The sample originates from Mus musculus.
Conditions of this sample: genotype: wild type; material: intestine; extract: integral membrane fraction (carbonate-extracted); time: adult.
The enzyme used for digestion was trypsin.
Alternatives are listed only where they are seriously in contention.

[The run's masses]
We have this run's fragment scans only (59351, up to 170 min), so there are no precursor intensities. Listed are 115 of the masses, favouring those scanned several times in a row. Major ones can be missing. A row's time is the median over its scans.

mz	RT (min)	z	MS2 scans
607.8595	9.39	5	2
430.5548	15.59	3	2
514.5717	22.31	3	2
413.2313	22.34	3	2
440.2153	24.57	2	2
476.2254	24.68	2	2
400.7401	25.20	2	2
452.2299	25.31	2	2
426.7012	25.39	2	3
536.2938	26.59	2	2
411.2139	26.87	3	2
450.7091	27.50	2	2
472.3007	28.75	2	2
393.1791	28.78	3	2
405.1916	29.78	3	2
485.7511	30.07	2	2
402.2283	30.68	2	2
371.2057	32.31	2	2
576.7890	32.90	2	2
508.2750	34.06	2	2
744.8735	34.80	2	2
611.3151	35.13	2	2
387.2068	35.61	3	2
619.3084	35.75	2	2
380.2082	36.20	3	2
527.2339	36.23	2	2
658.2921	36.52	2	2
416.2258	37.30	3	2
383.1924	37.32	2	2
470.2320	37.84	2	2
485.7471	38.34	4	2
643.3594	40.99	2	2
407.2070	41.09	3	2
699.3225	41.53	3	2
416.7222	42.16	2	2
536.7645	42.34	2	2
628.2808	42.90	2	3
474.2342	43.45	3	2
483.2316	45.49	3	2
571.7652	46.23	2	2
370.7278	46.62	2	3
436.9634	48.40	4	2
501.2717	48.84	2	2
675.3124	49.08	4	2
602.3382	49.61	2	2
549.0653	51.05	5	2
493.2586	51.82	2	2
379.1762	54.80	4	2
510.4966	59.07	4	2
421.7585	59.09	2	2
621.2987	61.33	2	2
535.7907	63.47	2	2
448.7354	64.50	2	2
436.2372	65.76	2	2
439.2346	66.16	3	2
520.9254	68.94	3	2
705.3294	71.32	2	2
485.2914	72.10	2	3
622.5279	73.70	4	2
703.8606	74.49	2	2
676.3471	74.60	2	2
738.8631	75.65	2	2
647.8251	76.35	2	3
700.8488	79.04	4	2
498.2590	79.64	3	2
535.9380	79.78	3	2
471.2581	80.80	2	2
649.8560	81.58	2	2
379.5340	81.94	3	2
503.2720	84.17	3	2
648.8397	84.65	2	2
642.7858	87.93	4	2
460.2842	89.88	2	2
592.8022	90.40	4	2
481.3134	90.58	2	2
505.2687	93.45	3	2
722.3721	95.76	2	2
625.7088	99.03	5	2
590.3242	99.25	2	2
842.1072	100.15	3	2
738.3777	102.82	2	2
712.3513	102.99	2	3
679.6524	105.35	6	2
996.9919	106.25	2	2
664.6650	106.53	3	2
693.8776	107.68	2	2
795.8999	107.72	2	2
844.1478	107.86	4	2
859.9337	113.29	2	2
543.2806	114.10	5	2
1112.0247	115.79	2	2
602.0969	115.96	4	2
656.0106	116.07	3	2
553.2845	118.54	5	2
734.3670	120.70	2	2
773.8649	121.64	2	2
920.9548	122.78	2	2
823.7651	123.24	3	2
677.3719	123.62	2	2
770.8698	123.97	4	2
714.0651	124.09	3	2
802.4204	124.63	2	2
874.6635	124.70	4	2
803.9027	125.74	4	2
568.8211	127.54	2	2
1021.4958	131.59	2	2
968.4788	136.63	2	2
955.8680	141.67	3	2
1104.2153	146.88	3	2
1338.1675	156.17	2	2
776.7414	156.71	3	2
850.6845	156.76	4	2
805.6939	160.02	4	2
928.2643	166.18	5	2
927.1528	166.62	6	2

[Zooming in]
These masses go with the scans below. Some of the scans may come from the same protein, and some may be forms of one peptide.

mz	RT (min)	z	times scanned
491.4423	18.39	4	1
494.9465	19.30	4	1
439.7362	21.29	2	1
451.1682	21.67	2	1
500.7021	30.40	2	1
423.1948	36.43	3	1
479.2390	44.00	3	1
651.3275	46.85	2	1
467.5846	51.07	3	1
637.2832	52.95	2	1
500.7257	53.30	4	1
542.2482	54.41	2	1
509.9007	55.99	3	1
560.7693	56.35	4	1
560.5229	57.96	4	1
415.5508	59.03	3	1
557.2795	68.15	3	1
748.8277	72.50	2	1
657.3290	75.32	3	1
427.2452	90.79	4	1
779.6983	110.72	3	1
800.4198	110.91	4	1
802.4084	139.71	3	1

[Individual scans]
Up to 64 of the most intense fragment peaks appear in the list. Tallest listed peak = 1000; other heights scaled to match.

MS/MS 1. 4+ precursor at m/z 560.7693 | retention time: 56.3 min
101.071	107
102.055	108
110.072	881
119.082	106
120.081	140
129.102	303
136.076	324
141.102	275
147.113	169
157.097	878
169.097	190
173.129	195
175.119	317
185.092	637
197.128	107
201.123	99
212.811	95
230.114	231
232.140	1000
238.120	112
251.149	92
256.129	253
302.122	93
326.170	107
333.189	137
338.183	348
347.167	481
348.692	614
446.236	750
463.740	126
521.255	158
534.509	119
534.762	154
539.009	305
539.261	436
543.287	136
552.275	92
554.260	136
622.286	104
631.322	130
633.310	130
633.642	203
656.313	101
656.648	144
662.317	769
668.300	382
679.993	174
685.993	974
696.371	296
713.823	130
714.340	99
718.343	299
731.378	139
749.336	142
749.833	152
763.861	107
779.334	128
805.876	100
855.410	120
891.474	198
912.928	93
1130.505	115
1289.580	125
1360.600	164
Identified fragments: y1 (175.119), y2 (232.140), y3 (347.167), y4 (446.236), y6 (696.371), y6^2 (348.692), y8^2 (463.740), y9^2 (521.255), y11^2 (622.286), y14^2 (763.861), y17^3 (633.310), y18^3 (662.317), y19^3 (685.993), y20^3 (718.343), y20^4 (539.009), b2 (185.092), b3 (256.129), b7 (714.340), b3-H2O (238.120), a2 (157.097), int. PA-CO (141.102), int. PA (169.097), int. HL (251.149), imm Q (101.071), imm E (102.055), imm H (110.072), y20^4 M+1 (539.261), y17^3 M+1 (633.642)
Proposed peptide: SPASSQRPSVSDDTEHLVN[Deamidated]GR [0.99]
Protein: a variant or close relative of Integrin beta-4 (Itgb4, A2A863)

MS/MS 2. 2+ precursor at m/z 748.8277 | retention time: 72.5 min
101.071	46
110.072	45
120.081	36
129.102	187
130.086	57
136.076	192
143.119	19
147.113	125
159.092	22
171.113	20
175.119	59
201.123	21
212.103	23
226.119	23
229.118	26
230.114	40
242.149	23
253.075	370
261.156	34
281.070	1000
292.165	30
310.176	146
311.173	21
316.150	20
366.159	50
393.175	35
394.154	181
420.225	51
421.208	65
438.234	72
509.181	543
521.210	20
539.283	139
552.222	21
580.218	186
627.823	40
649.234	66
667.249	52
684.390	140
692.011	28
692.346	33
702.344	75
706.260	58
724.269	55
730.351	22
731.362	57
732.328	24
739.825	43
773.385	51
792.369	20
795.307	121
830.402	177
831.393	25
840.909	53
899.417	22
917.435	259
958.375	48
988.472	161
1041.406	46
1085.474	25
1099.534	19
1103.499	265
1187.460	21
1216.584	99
Identified fragments: y1 (147.113), y2 (310.176), y3 (438.234), y4 (539.283), y5 (702.344), y6 (773.385), y7 (830.402), y8 (917.435), y9 (988.472), y10 (1103.499), y11 (1216.584), b2 (281.070), b3 (394.154), b4 (509.181), b5 (580.218), b6 (667.249), b7 (724.269), b8 (795.307), b9 (958.375), y1-H2O (129.102), y1-NH3 (130.086), y2-H2O (292.165), y3-H2O (420.225), y3-NH3 (421.208), y8-H2O (899.417), b6-H2O (649.234), b7-H2O (706.260), b10-H2O (1041.406), b10-H2O^2 (521.210), a2 (253.075), a3 (366.159), a5 (552.222), precursor-H2O^2 (739.825), int. LD-CO (201.123), int. TQ-H2O (212.103), int. LD (229.118), int. TQ (230.114), int. YTQ (393.175), imm Q (101.071), imm H (110.072), imm Y (136.076)
Proposed peptide: C[Pyro-carbamidomethyl]HLDASGAYTQYK [0.75]
Protein: Integrin beta-4 (Itgb4, A2A863), if the peptide is right

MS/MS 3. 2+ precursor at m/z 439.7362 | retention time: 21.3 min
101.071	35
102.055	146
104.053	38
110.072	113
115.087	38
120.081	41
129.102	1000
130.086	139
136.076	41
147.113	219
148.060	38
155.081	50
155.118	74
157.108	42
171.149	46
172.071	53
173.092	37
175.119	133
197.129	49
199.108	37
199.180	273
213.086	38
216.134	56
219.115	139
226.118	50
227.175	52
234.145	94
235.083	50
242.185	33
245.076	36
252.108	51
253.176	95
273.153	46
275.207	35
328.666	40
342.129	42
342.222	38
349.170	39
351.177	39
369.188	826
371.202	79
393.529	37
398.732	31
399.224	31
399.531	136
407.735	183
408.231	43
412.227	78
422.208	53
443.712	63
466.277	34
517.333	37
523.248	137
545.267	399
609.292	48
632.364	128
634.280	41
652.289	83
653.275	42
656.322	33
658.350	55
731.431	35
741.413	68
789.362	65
Identified fragments: y1 (147.113), y2 (275.207), y4 (517.333), y5 (632.364), y6 (731.431), y1-H2O (129.102), y1-NH3 (130.086), a2 (219.115), precursor-CH4SO^2 (407.735), imm E (102.055), imm M (104.053)
Proposed peptide: M[Oxidation]VDELKK [0.90]
Protein: Integrin beta-4 (Itgb4, A2A863)

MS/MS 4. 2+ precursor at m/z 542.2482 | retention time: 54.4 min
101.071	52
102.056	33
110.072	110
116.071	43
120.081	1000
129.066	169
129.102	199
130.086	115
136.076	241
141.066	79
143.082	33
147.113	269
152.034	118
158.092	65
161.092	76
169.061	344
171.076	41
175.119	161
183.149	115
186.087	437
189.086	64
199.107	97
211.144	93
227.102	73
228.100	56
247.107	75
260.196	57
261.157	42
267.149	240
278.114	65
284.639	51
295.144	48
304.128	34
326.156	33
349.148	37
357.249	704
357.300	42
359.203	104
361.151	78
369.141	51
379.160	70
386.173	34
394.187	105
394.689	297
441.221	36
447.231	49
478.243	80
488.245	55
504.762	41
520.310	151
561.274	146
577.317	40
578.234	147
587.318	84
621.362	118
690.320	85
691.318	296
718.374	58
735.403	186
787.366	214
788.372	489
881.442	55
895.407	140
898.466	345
Identified fragments: y1 (175.119), y4 (578.234), y5 (691.318), y7 (895.407), b2 (189.086), y1-NH3 (158.092), y3-H2O (386.173), b2-H2O (171.076), b3-H2O (228.100), b5-H2O (488.245), a2 (161.092), imm F (120.081)
Proposed peptide: TSGFLC[Propionamide]NDR [0.70]
Protein: Integrin beta-4 (Itgb4, A2A863), if the peptide is right

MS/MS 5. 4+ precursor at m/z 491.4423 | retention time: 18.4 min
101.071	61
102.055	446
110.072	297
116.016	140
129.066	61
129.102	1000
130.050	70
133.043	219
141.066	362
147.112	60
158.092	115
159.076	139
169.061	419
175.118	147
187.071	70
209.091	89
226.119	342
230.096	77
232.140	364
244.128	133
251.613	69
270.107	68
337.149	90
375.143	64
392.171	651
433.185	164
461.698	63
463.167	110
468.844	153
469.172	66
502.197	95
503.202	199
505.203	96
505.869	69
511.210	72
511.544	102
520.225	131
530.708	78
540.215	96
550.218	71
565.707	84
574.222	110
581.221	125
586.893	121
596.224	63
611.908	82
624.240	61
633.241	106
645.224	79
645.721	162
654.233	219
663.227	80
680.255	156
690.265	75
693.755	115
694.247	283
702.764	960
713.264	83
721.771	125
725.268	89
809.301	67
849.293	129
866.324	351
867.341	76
Identified fragments: y1 (175.118), y2 (232.140), y3 (392.171), y4 (520.225), y5 (680.255), y6 (809.301), y7 (866.324), y8^2 (502.197), y9^2 (530.708), y10^2 (574.222), y11^2 (654.233), y12^2 (702.764), y12^3 (468.844), y13^3 (511.544), y16^3 (611.908), b2 (187.071), y1-NH3 (158.092), y3-NH3 (375.143), y4-NH3 (503.202), y5-NH3 (663.227), y7-NH3 (849.293), y10-NH3^2 (565.707), y11-H2O^2 (645.224), y11-NH3^2 (645.721), y12-H2O^2 (693.755), y12-NH3^2 (694.247), b2-H2O (169.061), b10-H2O^2 (540.215), b12-H2O^2 (633.241), b13-H2O^2 (713.264), a1 (102.055), a2 (159.076), int. DK (244.128), int. PC[Carbamidomethyl]SGHG (596.224), imm Q (101.071), imm H (110.072), imm C(cam) (133.043)
Proposed peptide: EGEDKPC[Carbamidomethyl]SGHGEC[Carbamidomethyl]QC[Carbamidomethyl]GR [0.99]
Protein: Integrin beta-4 (Itgb4, A2A863)

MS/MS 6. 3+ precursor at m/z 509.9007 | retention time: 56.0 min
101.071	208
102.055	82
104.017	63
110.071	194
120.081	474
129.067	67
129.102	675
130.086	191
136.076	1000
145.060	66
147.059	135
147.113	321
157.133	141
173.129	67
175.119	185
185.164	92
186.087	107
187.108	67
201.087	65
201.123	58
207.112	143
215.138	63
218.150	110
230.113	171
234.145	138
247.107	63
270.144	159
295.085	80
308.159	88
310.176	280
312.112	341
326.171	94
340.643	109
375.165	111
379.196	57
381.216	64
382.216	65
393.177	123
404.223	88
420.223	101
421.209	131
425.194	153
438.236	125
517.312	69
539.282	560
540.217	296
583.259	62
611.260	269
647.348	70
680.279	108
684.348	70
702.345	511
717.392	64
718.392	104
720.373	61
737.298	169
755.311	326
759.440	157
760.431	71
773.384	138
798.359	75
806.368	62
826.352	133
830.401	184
Identified fragments: y1 (147.113), y2 (310.176), y3 (438.236), y4 (539.282), y4^2 (270.144), y5 (702.345), y6 (773.384), y7 (830.401), b2 (312.112), b3 (425.194), b4 (540.217), b5 (611.260), b7 (755.311), b8 (826.352), y1-H2O (129.102), y1-NH3 (130.086), y3-H2O (420.223), y3-NH3 (421.209), b6-H2O (680.279), b6-H2O^2 (340.643), b7-H2O (737.298), a1 (147.059), a8 (798.359), int. GA (129.067), int. SG (145.060), int. TQ (230.113), int. YTQ-H2O (375.165), int. YTQ (393.177), imm Q (101.071), imm H (110.071), imm Y (136.076)
Proposed peptide: C[Propionamide]HLDASGAYTQYK [0.75]
Protein: Integrin beta-4 (Itgb4, A2A863), if the peptide is right

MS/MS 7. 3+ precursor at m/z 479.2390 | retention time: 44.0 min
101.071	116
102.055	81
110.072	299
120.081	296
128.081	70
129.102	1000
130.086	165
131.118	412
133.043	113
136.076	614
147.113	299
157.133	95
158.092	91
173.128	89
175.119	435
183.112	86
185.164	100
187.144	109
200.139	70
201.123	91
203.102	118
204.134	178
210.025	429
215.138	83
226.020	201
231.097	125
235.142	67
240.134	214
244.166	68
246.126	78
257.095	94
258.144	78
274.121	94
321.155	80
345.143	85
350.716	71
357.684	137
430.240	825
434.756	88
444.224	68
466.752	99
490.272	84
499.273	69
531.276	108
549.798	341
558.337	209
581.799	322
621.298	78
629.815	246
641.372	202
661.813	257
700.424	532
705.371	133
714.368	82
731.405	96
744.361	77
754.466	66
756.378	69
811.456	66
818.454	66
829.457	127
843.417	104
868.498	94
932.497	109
Identified fragments: y1 (175.119), y4 (430.240), y5 (558.337), y6 (705.371), y7 (818.454), y8 (932.497), y8^2 (466.752), y9^2 (531.276), y10^2 (581.799), y11^2 (661.813), b2 (274.121), y1-NH3 (158.092), y6-CH4SO (641.372), y8-CH4SO (868.498), y8-CH4SO^2 (434.756), y9-CH4SO^2 (499.273), y10-CH4SO^2 (549.798), y11-CH4SO^2 (629.815), a2 (246.126), imm E (102.055), imm C(cam) (133.043)
Proposed peptide: LC[Carbamidomethyl]TENLM[Oxidation]KPGTR [0.99]
Protein: Integrin beta-4 (Itgb4, A2A863)

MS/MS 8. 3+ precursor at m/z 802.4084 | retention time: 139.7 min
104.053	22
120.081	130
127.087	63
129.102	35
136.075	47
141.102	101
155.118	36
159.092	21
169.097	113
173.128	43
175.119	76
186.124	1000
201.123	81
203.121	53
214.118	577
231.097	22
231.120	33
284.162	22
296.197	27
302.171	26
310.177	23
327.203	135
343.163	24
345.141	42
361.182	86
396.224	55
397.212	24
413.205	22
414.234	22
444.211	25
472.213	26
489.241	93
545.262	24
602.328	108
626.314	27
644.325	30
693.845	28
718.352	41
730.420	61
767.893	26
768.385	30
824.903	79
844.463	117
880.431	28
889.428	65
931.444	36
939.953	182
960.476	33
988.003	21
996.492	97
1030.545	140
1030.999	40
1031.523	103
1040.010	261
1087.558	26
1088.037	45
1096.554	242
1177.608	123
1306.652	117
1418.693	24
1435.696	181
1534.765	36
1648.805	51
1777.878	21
Identified fragments: y1 (175.119), y3 (361.182), y4 (489.241), y5 (602.328), y6 (730.420), y7 (844.463), y8 (1030.545), y9 (1177.608), y10 (1306.652), y11 (1435.696), y11^2 (718.352), y12 (1534.765), y13 (1648.805), y13^2 (824.903), y14^2 (889.428), y15^2 (939.953), y16^2 (996.492), y17^2 (1040.010), y18^2 (1096.554), b2 (214.118), b3 (327.203), b4 (414.234), y4-NH3 (472.213), y14-H2O^2 (880.431), y15-NH3^2 (931.444), y17-H2O^2 (1030.999), y18-NH3^2 (1088.037), b3-NH3 (310.177), b4-H2O (396.224), b4-NH3 (397.212), a2 (186.124), int. IS-CO (173.128), int. IS (201.123), int. TE (231.097), int. SLT-H2O (284.162), int. SLT (302.171), int. ENV (343.163), int. TEN (345.141), int. TENV (444.211), imm F (120.081), imm W (159.092)
Proposed peptide: NVISLTENVEEFWNKLQGER [0.99]
Protein: Integrin beta-4 (Itgb4, A2A863)

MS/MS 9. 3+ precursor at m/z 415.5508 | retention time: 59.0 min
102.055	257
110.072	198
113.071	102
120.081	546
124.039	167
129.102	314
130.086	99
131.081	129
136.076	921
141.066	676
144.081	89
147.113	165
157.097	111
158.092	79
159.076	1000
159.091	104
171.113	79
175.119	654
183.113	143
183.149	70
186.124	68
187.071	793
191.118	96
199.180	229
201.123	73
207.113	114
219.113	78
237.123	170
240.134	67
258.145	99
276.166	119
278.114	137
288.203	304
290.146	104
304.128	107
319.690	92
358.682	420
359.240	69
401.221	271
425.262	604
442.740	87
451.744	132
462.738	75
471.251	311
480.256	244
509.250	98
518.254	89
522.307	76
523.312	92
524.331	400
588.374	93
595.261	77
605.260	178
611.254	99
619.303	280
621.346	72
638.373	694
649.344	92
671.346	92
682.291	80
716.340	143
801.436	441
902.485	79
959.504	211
Identified fragments: y1 (175.119), y2 (288.203), y3 (425.262), y4 (524.331), y5 (638.373), y5^2 (319.690), y6 (801.436), y6^2 (401.221), y7 (902.485), y7^2 (451.744), y8 (959.504), y8^2 (480.256), b2 (187.071), y1-NH3 (158.092), y5-NH3 (621.346), y7-H2O^2 (442.740), y8-H2O^2 (471.251), a2 (159.076), a3 (258.145), int. VG-CO (129.102), int. VG (157.097), int. YN (278.114), imm E (102.055), imm H (110.072), imm Y (136.076)
Proposed peptide: GEVGTYNVHLR [0.99]
Protein: Integrin beta-4 (Itgb4, A2A863)

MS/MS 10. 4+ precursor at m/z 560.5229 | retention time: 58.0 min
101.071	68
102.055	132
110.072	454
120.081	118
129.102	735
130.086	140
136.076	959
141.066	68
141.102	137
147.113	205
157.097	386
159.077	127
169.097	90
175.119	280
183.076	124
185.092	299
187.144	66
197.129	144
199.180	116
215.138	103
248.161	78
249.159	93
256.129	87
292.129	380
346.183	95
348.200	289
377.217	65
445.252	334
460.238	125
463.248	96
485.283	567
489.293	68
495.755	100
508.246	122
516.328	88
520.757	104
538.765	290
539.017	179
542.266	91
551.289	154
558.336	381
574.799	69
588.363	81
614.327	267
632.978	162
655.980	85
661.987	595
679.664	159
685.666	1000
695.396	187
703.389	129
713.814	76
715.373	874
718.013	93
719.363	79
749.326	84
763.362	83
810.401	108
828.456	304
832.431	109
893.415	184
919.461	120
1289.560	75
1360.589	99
Relative to scan 1, this peptide measures about 0.99 Da lighter. The peaks in common include scan 1's b2, b3 and y1. Moved by the same mass, divided by the ion's charge: that scan's y3 to 346.183, y4 to 445.252, y6 to 695.396, y6^2 to 348.200, y8^2 to 463.248.
Identified fragments: y1 (175.119), y3 (346.183), y4 (445.252), y5 (558.336), y6 (695.396), y6^2 (348.200), y8^2 (463.248), y9^2 (520.757), y14^2 (763.362), y17^3 (632.978), y18^3 (661.987), y19^3 (685.666), y20^3 (718.013), y20^4 (538.765), b2 (185.092), b3 (256.129), a2 (157.097), imm Q (101.071), imm E (102.055), imm H (110.072), y20^4 M+1 (539.017)
Proposed peptide: SPASSQRPSVSDDTEHLVNGR [0.99]
Protein: a variant or close relative of Integrin beta-4 (Itgb4, A2A863)

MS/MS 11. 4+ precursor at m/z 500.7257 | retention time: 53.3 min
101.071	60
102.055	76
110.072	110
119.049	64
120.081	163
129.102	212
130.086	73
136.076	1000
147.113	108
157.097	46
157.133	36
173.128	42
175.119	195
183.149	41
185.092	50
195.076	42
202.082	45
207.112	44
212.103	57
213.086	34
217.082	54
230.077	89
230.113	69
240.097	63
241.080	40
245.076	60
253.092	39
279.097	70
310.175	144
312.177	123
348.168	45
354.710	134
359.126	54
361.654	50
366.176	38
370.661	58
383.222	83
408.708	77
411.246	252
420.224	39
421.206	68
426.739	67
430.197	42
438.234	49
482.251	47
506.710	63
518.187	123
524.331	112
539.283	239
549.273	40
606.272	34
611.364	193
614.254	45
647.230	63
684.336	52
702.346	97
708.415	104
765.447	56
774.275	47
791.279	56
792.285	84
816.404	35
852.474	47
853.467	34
Identified fragments: y1 (147.113), y2 (310.175), y3 (438.234), y4 (539.283), y5 (702.346), b2 (230.077), b8^2 (506.710), b11^2 (614.254), y1-H2O (129.102), y1-NH3 (130.086), y3-H2O (420.224), y3-NH3 (421.206), y5-H2O (684.336), a2 (202.082), int. HLD (366.176), imm Q (101.071), imm E (102.055), imm H (110.072), imm Y (136.076)
Proposed peptide: NDEKC[Carbamidomethyl]HLDASGAYTQYK [0.99]
Protein: Integrin beta-4 (Itgb4, A2A863)

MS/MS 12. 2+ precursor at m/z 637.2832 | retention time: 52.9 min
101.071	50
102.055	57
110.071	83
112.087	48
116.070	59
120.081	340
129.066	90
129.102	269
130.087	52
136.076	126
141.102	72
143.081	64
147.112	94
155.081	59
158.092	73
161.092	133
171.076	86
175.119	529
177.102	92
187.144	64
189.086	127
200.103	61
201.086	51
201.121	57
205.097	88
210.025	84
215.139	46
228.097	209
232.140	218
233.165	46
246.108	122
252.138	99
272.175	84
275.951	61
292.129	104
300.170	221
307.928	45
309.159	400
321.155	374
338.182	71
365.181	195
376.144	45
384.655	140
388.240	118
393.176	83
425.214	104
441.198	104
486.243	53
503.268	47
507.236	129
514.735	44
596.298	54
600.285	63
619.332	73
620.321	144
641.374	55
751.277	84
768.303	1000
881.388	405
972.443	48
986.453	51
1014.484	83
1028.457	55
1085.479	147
Identified fragments: y1 (175.119), y2 (232.140), y3 (388.240), y4 (503.268), y5^2 (309.159), y6 (768.303), y6^2 (384.655), y7 (881.388), y7^2 (441.198), y8 (1028.457), y8^2 (514.735), y9 (1085.479), b2 (189.086), b3 (246.108), b4 (393.176), y1-NH3 (158.092), y4-NH3 (486.243), y5-NH3 (600.285), y6-NH3 (751.277), y6-NH3^2 (376.144), b2-H2O (171.076), b3-H2O (228.097), a2 (161.092), a4 (365.181), int. GF-CO (177.102), int. GF (205.097), int. SGF (292.129), imm R-NH3 (112.087), imm F (120.081)
Proposed peptide: TSGFLC[Trioxidation]NDRGR [0.90]
Protein: Integrin beta-4 (Itgb4, A2A863)

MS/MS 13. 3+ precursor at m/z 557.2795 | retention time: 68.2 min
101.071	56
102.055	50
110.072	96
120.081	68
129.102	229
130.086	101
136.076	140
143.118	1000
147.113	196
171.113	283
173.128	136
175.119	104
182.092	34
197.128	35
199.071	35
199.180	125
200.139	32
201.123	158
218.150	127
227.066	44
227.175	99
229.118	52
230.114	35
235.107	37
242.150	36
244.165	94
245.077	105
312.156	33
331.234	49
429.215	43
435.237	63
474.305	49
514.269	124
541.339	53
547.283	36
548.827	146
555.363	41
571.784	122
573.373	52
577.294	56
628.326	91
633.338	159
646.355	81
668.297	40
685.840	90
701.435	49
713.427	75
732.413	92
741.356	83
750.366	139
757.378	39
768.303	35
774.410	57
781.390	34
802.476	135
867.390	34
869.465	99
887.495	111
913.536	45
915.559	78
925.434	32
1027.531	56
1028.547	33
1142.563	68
Identified fragments: y1 (147.113), y2 (218.150), y3 (331.234), y5 (633.338), y6 (732.413), y7 (869.465), y7^2 (435.237), y9 (1027.531), y9^2 (514.269), y10 (1142.563), y10^2 (571.784), y11^2 (628.326), y12^2 (685.840), y13^2 (750.366), b2 (171.113), y1-H2O (129.102), y1-NH3 (130.086), y2-H2O (200.139), y2-NH3 (201.123), y13-H2O^2 (741.356), a2 (143.118), int. ED-H2O (227.066), int. VE (229.118), int. QL (242.150), int. ED (245.077), imm Q (101.071), imm E (102.055), imm H (110.072)
Proposed peptide: AVEDIDGTHVC[Propionamide]QLAK [0.75]
Protein: Integrin beta-4 (Itgb4, A2A863), if the peptide is right

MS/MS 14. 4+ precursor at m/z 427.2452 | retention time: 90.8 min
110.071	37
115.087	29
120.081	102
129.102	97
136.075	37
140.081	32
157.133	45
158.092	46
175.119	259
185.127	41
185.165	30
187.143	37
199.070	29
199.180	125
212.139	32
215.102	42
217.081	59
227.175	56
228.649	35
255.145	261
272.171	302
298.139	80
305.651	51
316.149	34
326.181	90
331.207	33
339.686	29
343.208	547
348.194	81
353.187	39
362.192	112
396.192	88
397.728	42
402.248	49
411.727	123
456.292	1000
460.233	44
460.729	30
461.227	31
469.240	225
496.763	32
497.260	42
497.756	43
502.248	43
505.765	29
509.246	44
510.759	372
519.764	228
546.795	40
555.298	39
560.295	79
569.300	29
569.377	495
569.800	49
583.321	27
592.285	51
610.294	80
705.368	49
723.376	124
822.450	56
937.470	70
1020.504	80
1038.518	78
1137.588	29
Identified fragments: y1 (175.119), y2 (272.171), y3 (343.208), y4 (456.292), y4^2 (228.649), y5 (569.377), b4 (509.246), b5 (610.294), b5^2 (305.651), b6 (723.376), b6^2 (362.192), b7 (822.450), b7^2 (411.727), b8 (937.470), b8^2 (469.240), b9 (1038.518), b9^2 (519.764), b10 (1137.588), b10^2 (569.300), y1-NH3 (158.092), y2-NH3 (255.145), y3-NH3 (326.181), b2-H2O^2 (120.081), b5-H2O (592.285), b6-H2O (705.368), b6-H2O^2 (353.187), b8-H2O^2 (460.233), b8-NH3^2 (460.729), b9-H2O (1020.504), b9-H2O^2 (510.759), b10-H2O^2 (560.295), int. LA-CO (157.133), int. LA (185.127), int. DT-H2O (199.070), int. LL-CO (199.180), int. VD (215.102), int. DT (217.081), int. LL (227.175), int. VDT-H2O (298.139), int. VDT (316.149), imm H (110.071), b8-NH3^2 M+1 (461.227)
Proposed peptide: KQDHTIVDTVLLAPR [0.99]
Protein: Integrin beta-4 (Itgb4, A2A863)

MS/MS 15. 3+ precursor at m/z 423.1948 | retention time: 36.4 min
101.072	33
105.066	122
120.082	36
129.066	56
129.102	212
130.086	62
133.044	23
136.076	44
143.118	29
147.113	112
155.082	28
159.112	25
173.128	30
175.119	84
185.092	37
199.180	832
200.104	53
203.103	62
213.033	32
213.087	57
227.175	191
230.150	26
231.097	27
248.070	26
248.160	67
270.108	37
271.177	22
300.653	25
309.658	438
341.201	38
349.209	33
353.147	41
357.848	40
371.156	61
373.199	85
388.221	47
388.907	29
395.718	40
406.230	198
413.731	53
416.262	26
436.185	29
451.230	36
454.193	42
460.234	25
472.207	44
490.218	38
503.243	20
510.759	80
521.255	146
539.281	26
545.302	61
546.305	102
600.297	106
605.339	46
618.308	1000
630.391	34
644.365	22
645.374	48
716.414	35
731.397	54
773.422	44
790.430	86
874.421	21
Identified fragments: y1 (147.113), y5 (630.391), y6 (790.430), y6^2 (395.718), y7^2 (460.234), y8^2 (510.759), b2 (248.070), b7^2 (454.193), y1-H2O (129.102), y1-NH3 (130.086), y7-H2O^2 (451.230), imm C(cam) (133.044)
Proposed peptide: SC[Carbamidomethyl]TEC[Carbamidomethyl]IRVDK [0.90]
Protein: Integrin beta-4 (Itgb4, A2A863)
Probable co-eluting peptide: ILPDGTTK/2 at m/z 422.74, with b2 (227.175), y2 (248.160), y3 (349.209), y4 (406.230), y5 (521.255), y6 (618.308), y7 (731.397)

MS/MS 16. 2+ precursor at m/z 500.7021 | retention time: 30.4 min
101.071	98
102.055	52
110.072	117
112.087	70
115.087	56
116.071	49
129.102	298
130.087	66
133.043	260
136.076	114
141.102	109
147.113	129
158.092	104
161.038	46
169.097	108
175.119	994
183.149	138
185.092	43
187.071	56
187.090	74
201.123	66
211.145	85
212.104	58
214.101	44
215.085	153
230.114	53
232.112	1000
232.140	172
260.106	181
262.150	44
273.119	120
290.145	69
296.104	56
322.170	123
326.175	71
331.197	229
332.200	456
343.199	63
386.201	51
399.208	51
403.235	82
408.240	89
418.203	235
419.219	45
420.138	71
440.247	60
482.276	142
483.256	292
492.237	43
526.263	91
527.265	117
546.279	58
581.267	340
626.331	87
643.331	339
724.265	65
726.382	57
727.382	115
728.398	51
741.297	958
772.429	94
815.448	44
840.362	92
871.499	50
Identified fragments: y1 (175.119), y2 (232.140), y4 (418.203), y5 (581.267), y6 (741.297), y7 (840.362), b2 (260.106), b3 (420.138), y1-NH3 (158.092), y6-NH3 (724.265), a1 (133.043), a2 (232.112), int. GE (187.071), imm E (102.055), imm R-NH3 (112.087), imm Y (136.076)
Proposed peptide: C[Carbamidomethyl]VC[Carbamidomethyl]YGEGR [0.99]
Protein: Integrin beta-4 (Itgb4, A2A863)

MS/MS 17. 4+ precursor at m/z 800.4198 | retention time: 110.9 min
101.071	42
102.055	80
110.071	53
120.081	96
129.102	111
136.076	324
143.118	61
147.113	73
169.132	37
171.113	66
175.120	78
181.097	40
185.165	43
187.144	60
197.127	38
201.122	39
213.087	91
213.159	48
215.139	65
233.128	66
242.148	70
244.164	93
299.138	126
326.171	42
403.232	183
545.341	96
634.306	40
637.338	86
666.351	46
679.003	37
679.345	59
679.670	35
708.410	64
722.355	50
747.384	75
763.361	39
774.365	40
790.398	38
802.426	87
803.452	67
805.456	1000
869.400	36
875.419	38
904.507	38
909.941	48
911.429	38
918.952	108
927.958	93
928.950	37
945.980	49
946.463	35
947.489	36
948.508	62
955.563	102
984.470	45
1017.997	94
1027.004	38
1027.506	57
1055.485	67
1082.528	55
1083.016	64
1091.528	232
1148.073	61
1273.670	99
Identified fragments: y1 (175.120), y5 (545.341), y6 (708.410), y7 (805.456), y7^2 (403.232), b2 (215.139), b15^2 (790.398), b18^2 (927.958), b20^2 (1027.004), b21^2 (1091.528), b22^2 (1148.073), b2-H2O (197.127), b18-H2O^2 (918.952), b20-H2O^2 (1017.997), b21-H2O^2 (1082.528), b21-NH3^2 (1083.016), a2 (187.144), int. GL-CO (143.118), int. GL (171.113), int. LV-CO (185.165), int. LS (201.122), int. LV (213.159), imm Q (101.071), imm E (102.055), imm H (110.071), imm F (120.081), imm Y (136.076), b20^2 M+1 (1027.506)
Proposed peptide: ITNN[Deamidated]VQRPGFATHAASTSPTELVPYGLSLR [0.35]; or ITN[Deamidated]NVQRPGFATHAASTSPTELVPYGLSLR [0.35]; or ITNNVQ[Deamidated]RPGFATHAASTSPTELVPYGLSLR [0.10]
Protein: Integrin beta-4 (Itgb4, A2A863)

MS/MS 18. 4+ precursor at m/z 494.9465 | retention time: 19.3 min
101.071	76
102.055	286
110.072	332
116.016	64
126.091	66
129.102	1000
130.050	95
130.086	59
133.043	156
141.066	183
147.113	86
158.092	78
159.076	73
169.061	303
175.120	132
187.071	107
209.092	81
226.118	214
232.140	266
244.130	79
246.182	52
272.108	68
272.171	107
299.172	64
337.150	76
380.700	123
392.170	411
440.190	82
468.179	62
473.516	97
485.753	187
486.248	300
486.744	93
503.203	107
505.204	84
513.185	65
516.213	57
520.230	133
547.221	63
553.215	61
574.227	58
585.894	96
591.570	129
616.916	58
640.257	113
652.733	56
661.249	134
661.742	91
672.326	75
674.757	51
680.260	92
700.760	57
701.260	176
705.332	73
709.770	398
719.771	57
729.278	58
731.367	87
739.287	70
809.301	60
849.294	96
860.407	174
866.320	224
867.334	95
Compared with scan 5, the neutral mass is about 14.02 Da heavier. The peaks in common include that scan's y1, y2, y3, y4, y5, y6, y7 and y10^2. Shifted by that mass, divided by the ion's charge: scan 5's y11^2 to 661.249, y12^2 to 709.770, y12^3 to 473.516, y13^3 to 516.213.
Identified fragments: y1 (175.120), y2 (232.140), y3 (392.170), y4 (520.230), y5 (680.260), y6 (809.301), y7 (866.320), y10^2 (574.227), y11^2 (661.249), y12^2 (709.770), y12^3 (473.516), y13^3 (516.213), b2 (187.071), b13^2 (729.278), y1-NH3 (158.092), y4-NH3 (503.203), y7-NH3 (849.294), y11-NH3^2 (652.733), y12-H2O^2 (700.760), y12-NH3^2 (701.260), b2-H2O (169.061), b10-H2O^2 (547.221), b12-H2O^2 (640.257), a1 (102.055), a2 (159.076), int. DK (244.130), int. PC[Propionamide] (272.108), int. PC[Propionamide]SGH (553.215), imm Q (101.071), imm H (110.072), imm C(cam) (133.043)
Proposed peptide: EGEDKPC[Propionamide]SGHGEC[Carbamidomethyl]QC[Carbamidomethyl]GR [0.90]
Protein: Integrin beta-4 (Itgb4, A2A863)

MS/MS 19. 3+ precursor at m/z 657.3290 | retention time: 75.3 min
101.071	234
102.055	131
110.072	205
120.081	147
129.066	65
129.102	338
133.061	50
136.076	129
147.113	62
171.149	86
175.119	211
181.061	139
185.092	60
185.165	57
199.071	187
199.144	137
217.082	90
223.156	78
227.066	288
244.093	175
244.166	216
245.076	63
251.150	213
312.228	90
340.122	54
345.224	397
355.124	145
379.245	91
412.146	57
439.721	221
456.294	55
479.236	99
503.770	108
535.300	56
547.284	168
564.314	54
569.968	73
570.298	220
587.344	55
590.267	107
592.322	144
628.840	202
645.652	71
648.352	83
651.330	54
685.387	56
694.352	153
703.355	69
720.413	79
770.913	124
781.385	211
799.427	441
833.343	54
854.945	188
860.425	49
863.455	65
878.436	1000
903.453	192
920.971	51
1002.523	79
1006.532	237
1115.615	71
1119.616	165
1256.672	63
Identified fragments: y1 (175.119), y3 (345.224), y5 (547.284), y6 (694.352), y7 (781.385), y8 (878.436), y8^2 (439.721), y9 (1006.532), y9^2 (503.770), y10 (1119.616), y11 (1256.672), y11^2 (628.840), y12^2 (685.387), y14^2 (770.913), y15^2 (799.427), y16^2 (863.455), y17^2 (920.971), b2 (245.076), y8-H2O (860.425), y16-NH3^2 (854.945), b2-H2O (227.066), b3-H2O (355.124), b4-H2O (412.146), a1 (102.055), a2 (217.082), precursor-H2O^3 (651.330), int. PS (185.092), int. IH-CO (223.156), int. DQ (244.093), int. IH (251.150), int. HLK (379.245), imm Q (101.071), imm H (110.072), imm F (120.081)
Proposed peptide: EDQGGNIHLKPSFSDGLR [0.99]
Protein: Integrin beta-4 (Itgb4, A2A863)

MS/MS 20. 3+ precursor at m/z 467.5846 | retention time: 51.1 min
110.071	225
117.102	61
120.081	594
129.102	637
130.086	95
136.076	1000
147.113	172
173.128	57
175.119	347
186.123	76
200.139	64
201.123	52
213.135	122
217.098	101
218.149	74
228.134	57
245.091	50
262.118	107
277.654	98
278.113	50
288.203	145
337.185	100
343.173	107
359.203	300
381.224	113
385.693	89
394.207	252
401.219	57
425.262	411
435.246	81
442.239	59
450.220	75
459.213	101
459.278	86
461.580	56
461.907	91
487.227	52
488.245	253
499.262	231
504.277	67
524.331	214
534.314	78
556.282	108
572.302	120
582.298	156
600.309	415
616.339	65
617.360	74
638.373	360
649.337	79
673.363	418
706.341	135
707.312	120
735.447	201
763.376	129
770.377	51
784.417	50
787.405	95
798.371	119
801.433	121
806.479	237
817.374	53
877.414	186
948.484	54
Compared with scan 9, this peptide measures about 156.10 Da heavier. Shared peaks include scan 9's y1, y2, y3, y4, y5, y6 and y6^2. Moved by the same mass: scan 9's b2 to 343.173 (b3 here).
Identified fragments: y1 (175.119), y2 (288.203), y3 (425.262), y3^2 (213.135), y4 (524.331), y5 (638.373), y6 (801.433), y6^2 (401.219), b3 (343.173), b4 (442.239), b5 (499.262), b6 (600.309), b7 (763.376), b8 (877.414), y6-NH3 (784.417), b6-H2O (582.298), precursor-H2O^3 (461.580), precursor-NH3^3 (461.907), int. YN (278.113), imm H (110.071), imm Y (136.076)
Proposed peptide: RGEVGTYNVHLR [0.99]
Protein: Integrin beta-4 (Itgb4, A2A863)

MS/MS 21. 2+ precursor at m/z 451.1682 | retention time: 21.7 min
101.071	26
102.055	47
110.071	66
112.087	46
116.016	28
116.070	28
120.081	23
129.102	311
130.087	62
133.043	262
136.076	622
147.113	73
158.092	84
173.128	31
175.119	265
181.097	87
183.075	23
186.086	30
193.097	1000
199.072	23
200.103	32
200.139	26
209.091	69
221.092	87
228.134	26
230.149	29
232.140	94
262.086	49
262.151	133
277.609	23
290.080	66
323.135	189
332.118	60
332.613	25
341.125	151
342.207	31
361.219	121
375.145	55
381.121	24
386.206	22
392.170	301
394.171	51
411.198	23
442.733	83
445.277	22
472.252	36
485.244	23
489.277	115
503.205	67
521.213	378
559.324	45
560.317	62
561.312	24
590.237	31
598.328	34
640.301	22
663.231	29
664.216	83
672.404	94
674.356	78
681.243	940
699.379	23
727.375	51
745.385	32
Identified fragments: y1 (175.119), y2 (232.140), y3 (392.170), y4 (521.213), y5 (681.243), y5^2 (341.125), b2 (221.092), b3 (381.121), y1-NH3 (158.092), y3-NH3 (375.145), y4-H2O (503.205), y5-H2O (663.231), y5-NH3 (664.216), y5-H2O^2 (332.118), y5-NH3^2 (332.613), a2 (193.097), int. C[Carbamidomethyl]E-CO (262.086), int. C[Carbamidomethyl]E (290.080), imm E (102.055), imm R-NH3 (112.087), imm C(cam) (133.043), imm Y (136.076)
Proposed peptide: GYC[Carbamidomethyl]EC[Carbamidomethyl]GR [0.99]
Protein: Integrin beta-4 (Itgb4, A2A863)

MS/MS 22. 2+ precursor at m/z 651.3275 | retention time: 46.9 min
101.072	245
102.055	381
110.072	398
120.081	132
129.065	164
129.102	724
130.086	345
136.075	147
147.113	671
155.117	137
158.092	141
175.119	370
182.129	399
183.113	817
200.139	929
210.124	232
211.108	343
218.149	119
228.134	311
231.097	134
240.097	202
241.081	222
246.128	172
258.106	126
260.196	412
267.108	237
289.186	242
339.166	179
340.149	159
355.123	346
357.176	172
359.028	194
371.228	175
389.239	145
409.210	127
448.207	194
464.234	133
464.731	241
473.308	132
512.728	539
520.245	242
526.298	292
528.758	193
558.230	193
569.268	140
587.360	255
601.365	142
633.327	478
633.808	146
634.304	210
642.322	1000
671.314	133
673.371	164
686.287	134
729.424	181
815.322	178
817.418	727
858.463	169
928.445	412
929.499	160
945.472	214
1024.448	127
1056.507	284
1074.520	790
Identified fragments: y1 (147.113), y2 (260.196), y3 (389.239), y4 (526.298), y5 (673.371), y7 (817.418), y7^2 (409.210), y8 (945.472), y9 (1074.520), b2 (228.134), b3 (357.176), y1-H2O (129.102), y1-NH3 (130.086), y3-H2O (371.228), y8-NH3 (928.445), y8-H2O^2 (464.234), y8-NH3^2 (464.731), y9-H2O (1056.507), y9-H2O^2 (528.758), b2-H2O (210.124), b2-NH3 (211.108), b3-H2O (339.166), b3-NH3 (340.149), b8-H2O^2 (448.207), b9-H2O (1024.448), b9-H2O^2 (512.728), b10-H2O^2 (569.268), a1 (101.072), a2 (200.139), precursor-H2O^2 (642.322), int. EQ-H2O (240.097), int. EQ (258.106), int. HE (267.108), imm E (102.055), imm H (110.072), imm F (120.081)
Proposed peptide: QVEQGSFHELK [0.99]
Protein: Integrin beta-4 (Itgb4, A2A863)

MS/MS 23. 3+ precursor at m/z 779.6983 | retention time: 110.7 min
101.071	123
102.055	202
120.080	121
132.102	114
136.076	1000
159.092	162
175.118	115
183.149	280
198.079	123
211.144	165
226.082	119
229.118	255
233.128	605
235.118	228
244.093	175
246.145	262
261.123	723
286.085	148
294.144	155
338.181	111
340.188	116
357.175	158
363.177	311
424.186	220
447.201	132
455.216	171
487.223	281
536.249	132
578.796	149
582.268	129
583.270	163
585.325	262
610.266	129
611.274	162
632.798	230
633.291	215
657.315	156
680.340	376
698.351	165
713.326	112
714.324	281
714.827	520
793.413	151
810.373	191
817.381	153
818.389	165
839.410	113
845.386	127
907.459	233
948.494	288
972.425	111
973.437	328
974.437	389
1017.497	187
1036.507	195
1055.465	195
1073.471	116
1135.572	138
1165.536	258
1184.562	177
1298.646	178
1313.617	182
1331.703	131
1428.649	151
Identified fragments: y1 (175.118), y2 (338.181), y5 (680.340), y6 (793.413), y7 (907.459), y8 (1036.507), y9 (1165.536), y9^2 (583.270), y13^2 (839.410), y16^2 (1017.497), b8 (1073.471), b2-H2O (286.085), b8-H2O (1055.465), int. DQL (357.175), imm Q (101.071), imm E (102.055), imm Y (136.076)
Proposed peptide: E[Methyl]C[Carbamidomethyl]DQLRQEVEENLNEVYR [0.90]
Protein: Integrin beta-4 (Itgb4, A2A863)

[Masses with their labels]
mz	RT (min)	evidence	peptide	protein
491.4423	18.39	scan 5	EGEDKPC[Carbamidomethyl]SGHGEC[Carbamidomethyl]QC[Carbamidomethyl]GR	Itgb4
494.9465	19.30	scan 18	EGEDKPC[Propionamide]SGHGEC[Carbamidomethyl]QC[Carbamidomethyl]GR	Itgb4
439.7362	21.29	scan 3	M[Oxidation]VDELKK	Itgb4
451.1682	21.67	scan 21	GYC[Carbamidomethyl]EC[Carbamidomethyl]GR	Itgb4
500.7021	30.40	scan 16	C[Carbamidomethyl]VC[Carbamidomethyl]YGEGR	Itgb4
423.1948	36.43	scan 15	SC[Carbamidomethyl]TEC[Carbamidomethyl]IRVDK	Itgb4
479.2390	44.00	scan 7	LC[Carbamidomethyl]TENLM[Oxidation]KPGTR	Itgb4
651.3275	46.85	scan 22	QVEQGSFHELK	Itgb4
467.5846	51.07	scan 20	RGEVGTYNVHLR	Itgb4
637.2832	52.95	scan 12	TSGFLC[Trioxidation]NDRGR	Itgb4
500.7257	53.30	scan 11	NDEKC[Carbamidomethyl]HLDASGAYTQYK	Itgb4
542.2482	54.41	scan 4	TSGFLC[Propionamide]NDR (uncertain)	Itgb4, if the peptide is right
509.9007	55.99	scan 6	C[Propionamide]HLDASGAYTQYK (uncertain)	Itgb4, if the peptide is right
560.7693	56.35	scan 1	SPASSQRPSVSDDTEHLVN[Deamidated]GR	a variant or close relative of Itgb4
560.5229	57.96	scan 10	SPASSQRPSVSDDTEHLVNGR	a variant or close relative of Itgb4
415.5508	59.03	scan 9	GEVGTYNVHLR	Itgb4
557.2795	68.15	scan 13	AVEDIDGTHVC[Propionamide]QLAK (uncertain)	Itgb4, if the peptide is right
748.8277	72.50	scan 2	C[Pyro-carbamidomethyl]HLDASGAYTQYK (uncertain)	Itgb4, if the peptide is right
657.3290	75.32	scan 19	EDQGGNIHLKPSFSDGLR	Itgb4
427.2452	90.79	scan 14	KQDHTIVDTVLLAPR	Itgb4
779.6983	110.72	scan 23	E[Methyl]C[Carbamidomethyl]DQLRQEVEENLNEVYR	Itgb4
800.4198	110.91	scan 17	ITNN[Deamidated]VQRPGFATHAASTSPTELVPYGLSLR (site uncertain)	Itgb4
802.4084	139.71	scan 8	NVISLTENVEEFWNKLQGER	Itgb4

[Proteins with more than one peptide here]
- Scans 1, 3, 5, 7, 8, 9, 10, 11, 12, 14, 15, 16, 17, 18, 19, 20, 21, 22 and 23: 17 peptides of Integrin beta-4 (Itgb4, A2A863) or of its close relatives. Scans 2, 4, 6 and 13 may belong here too.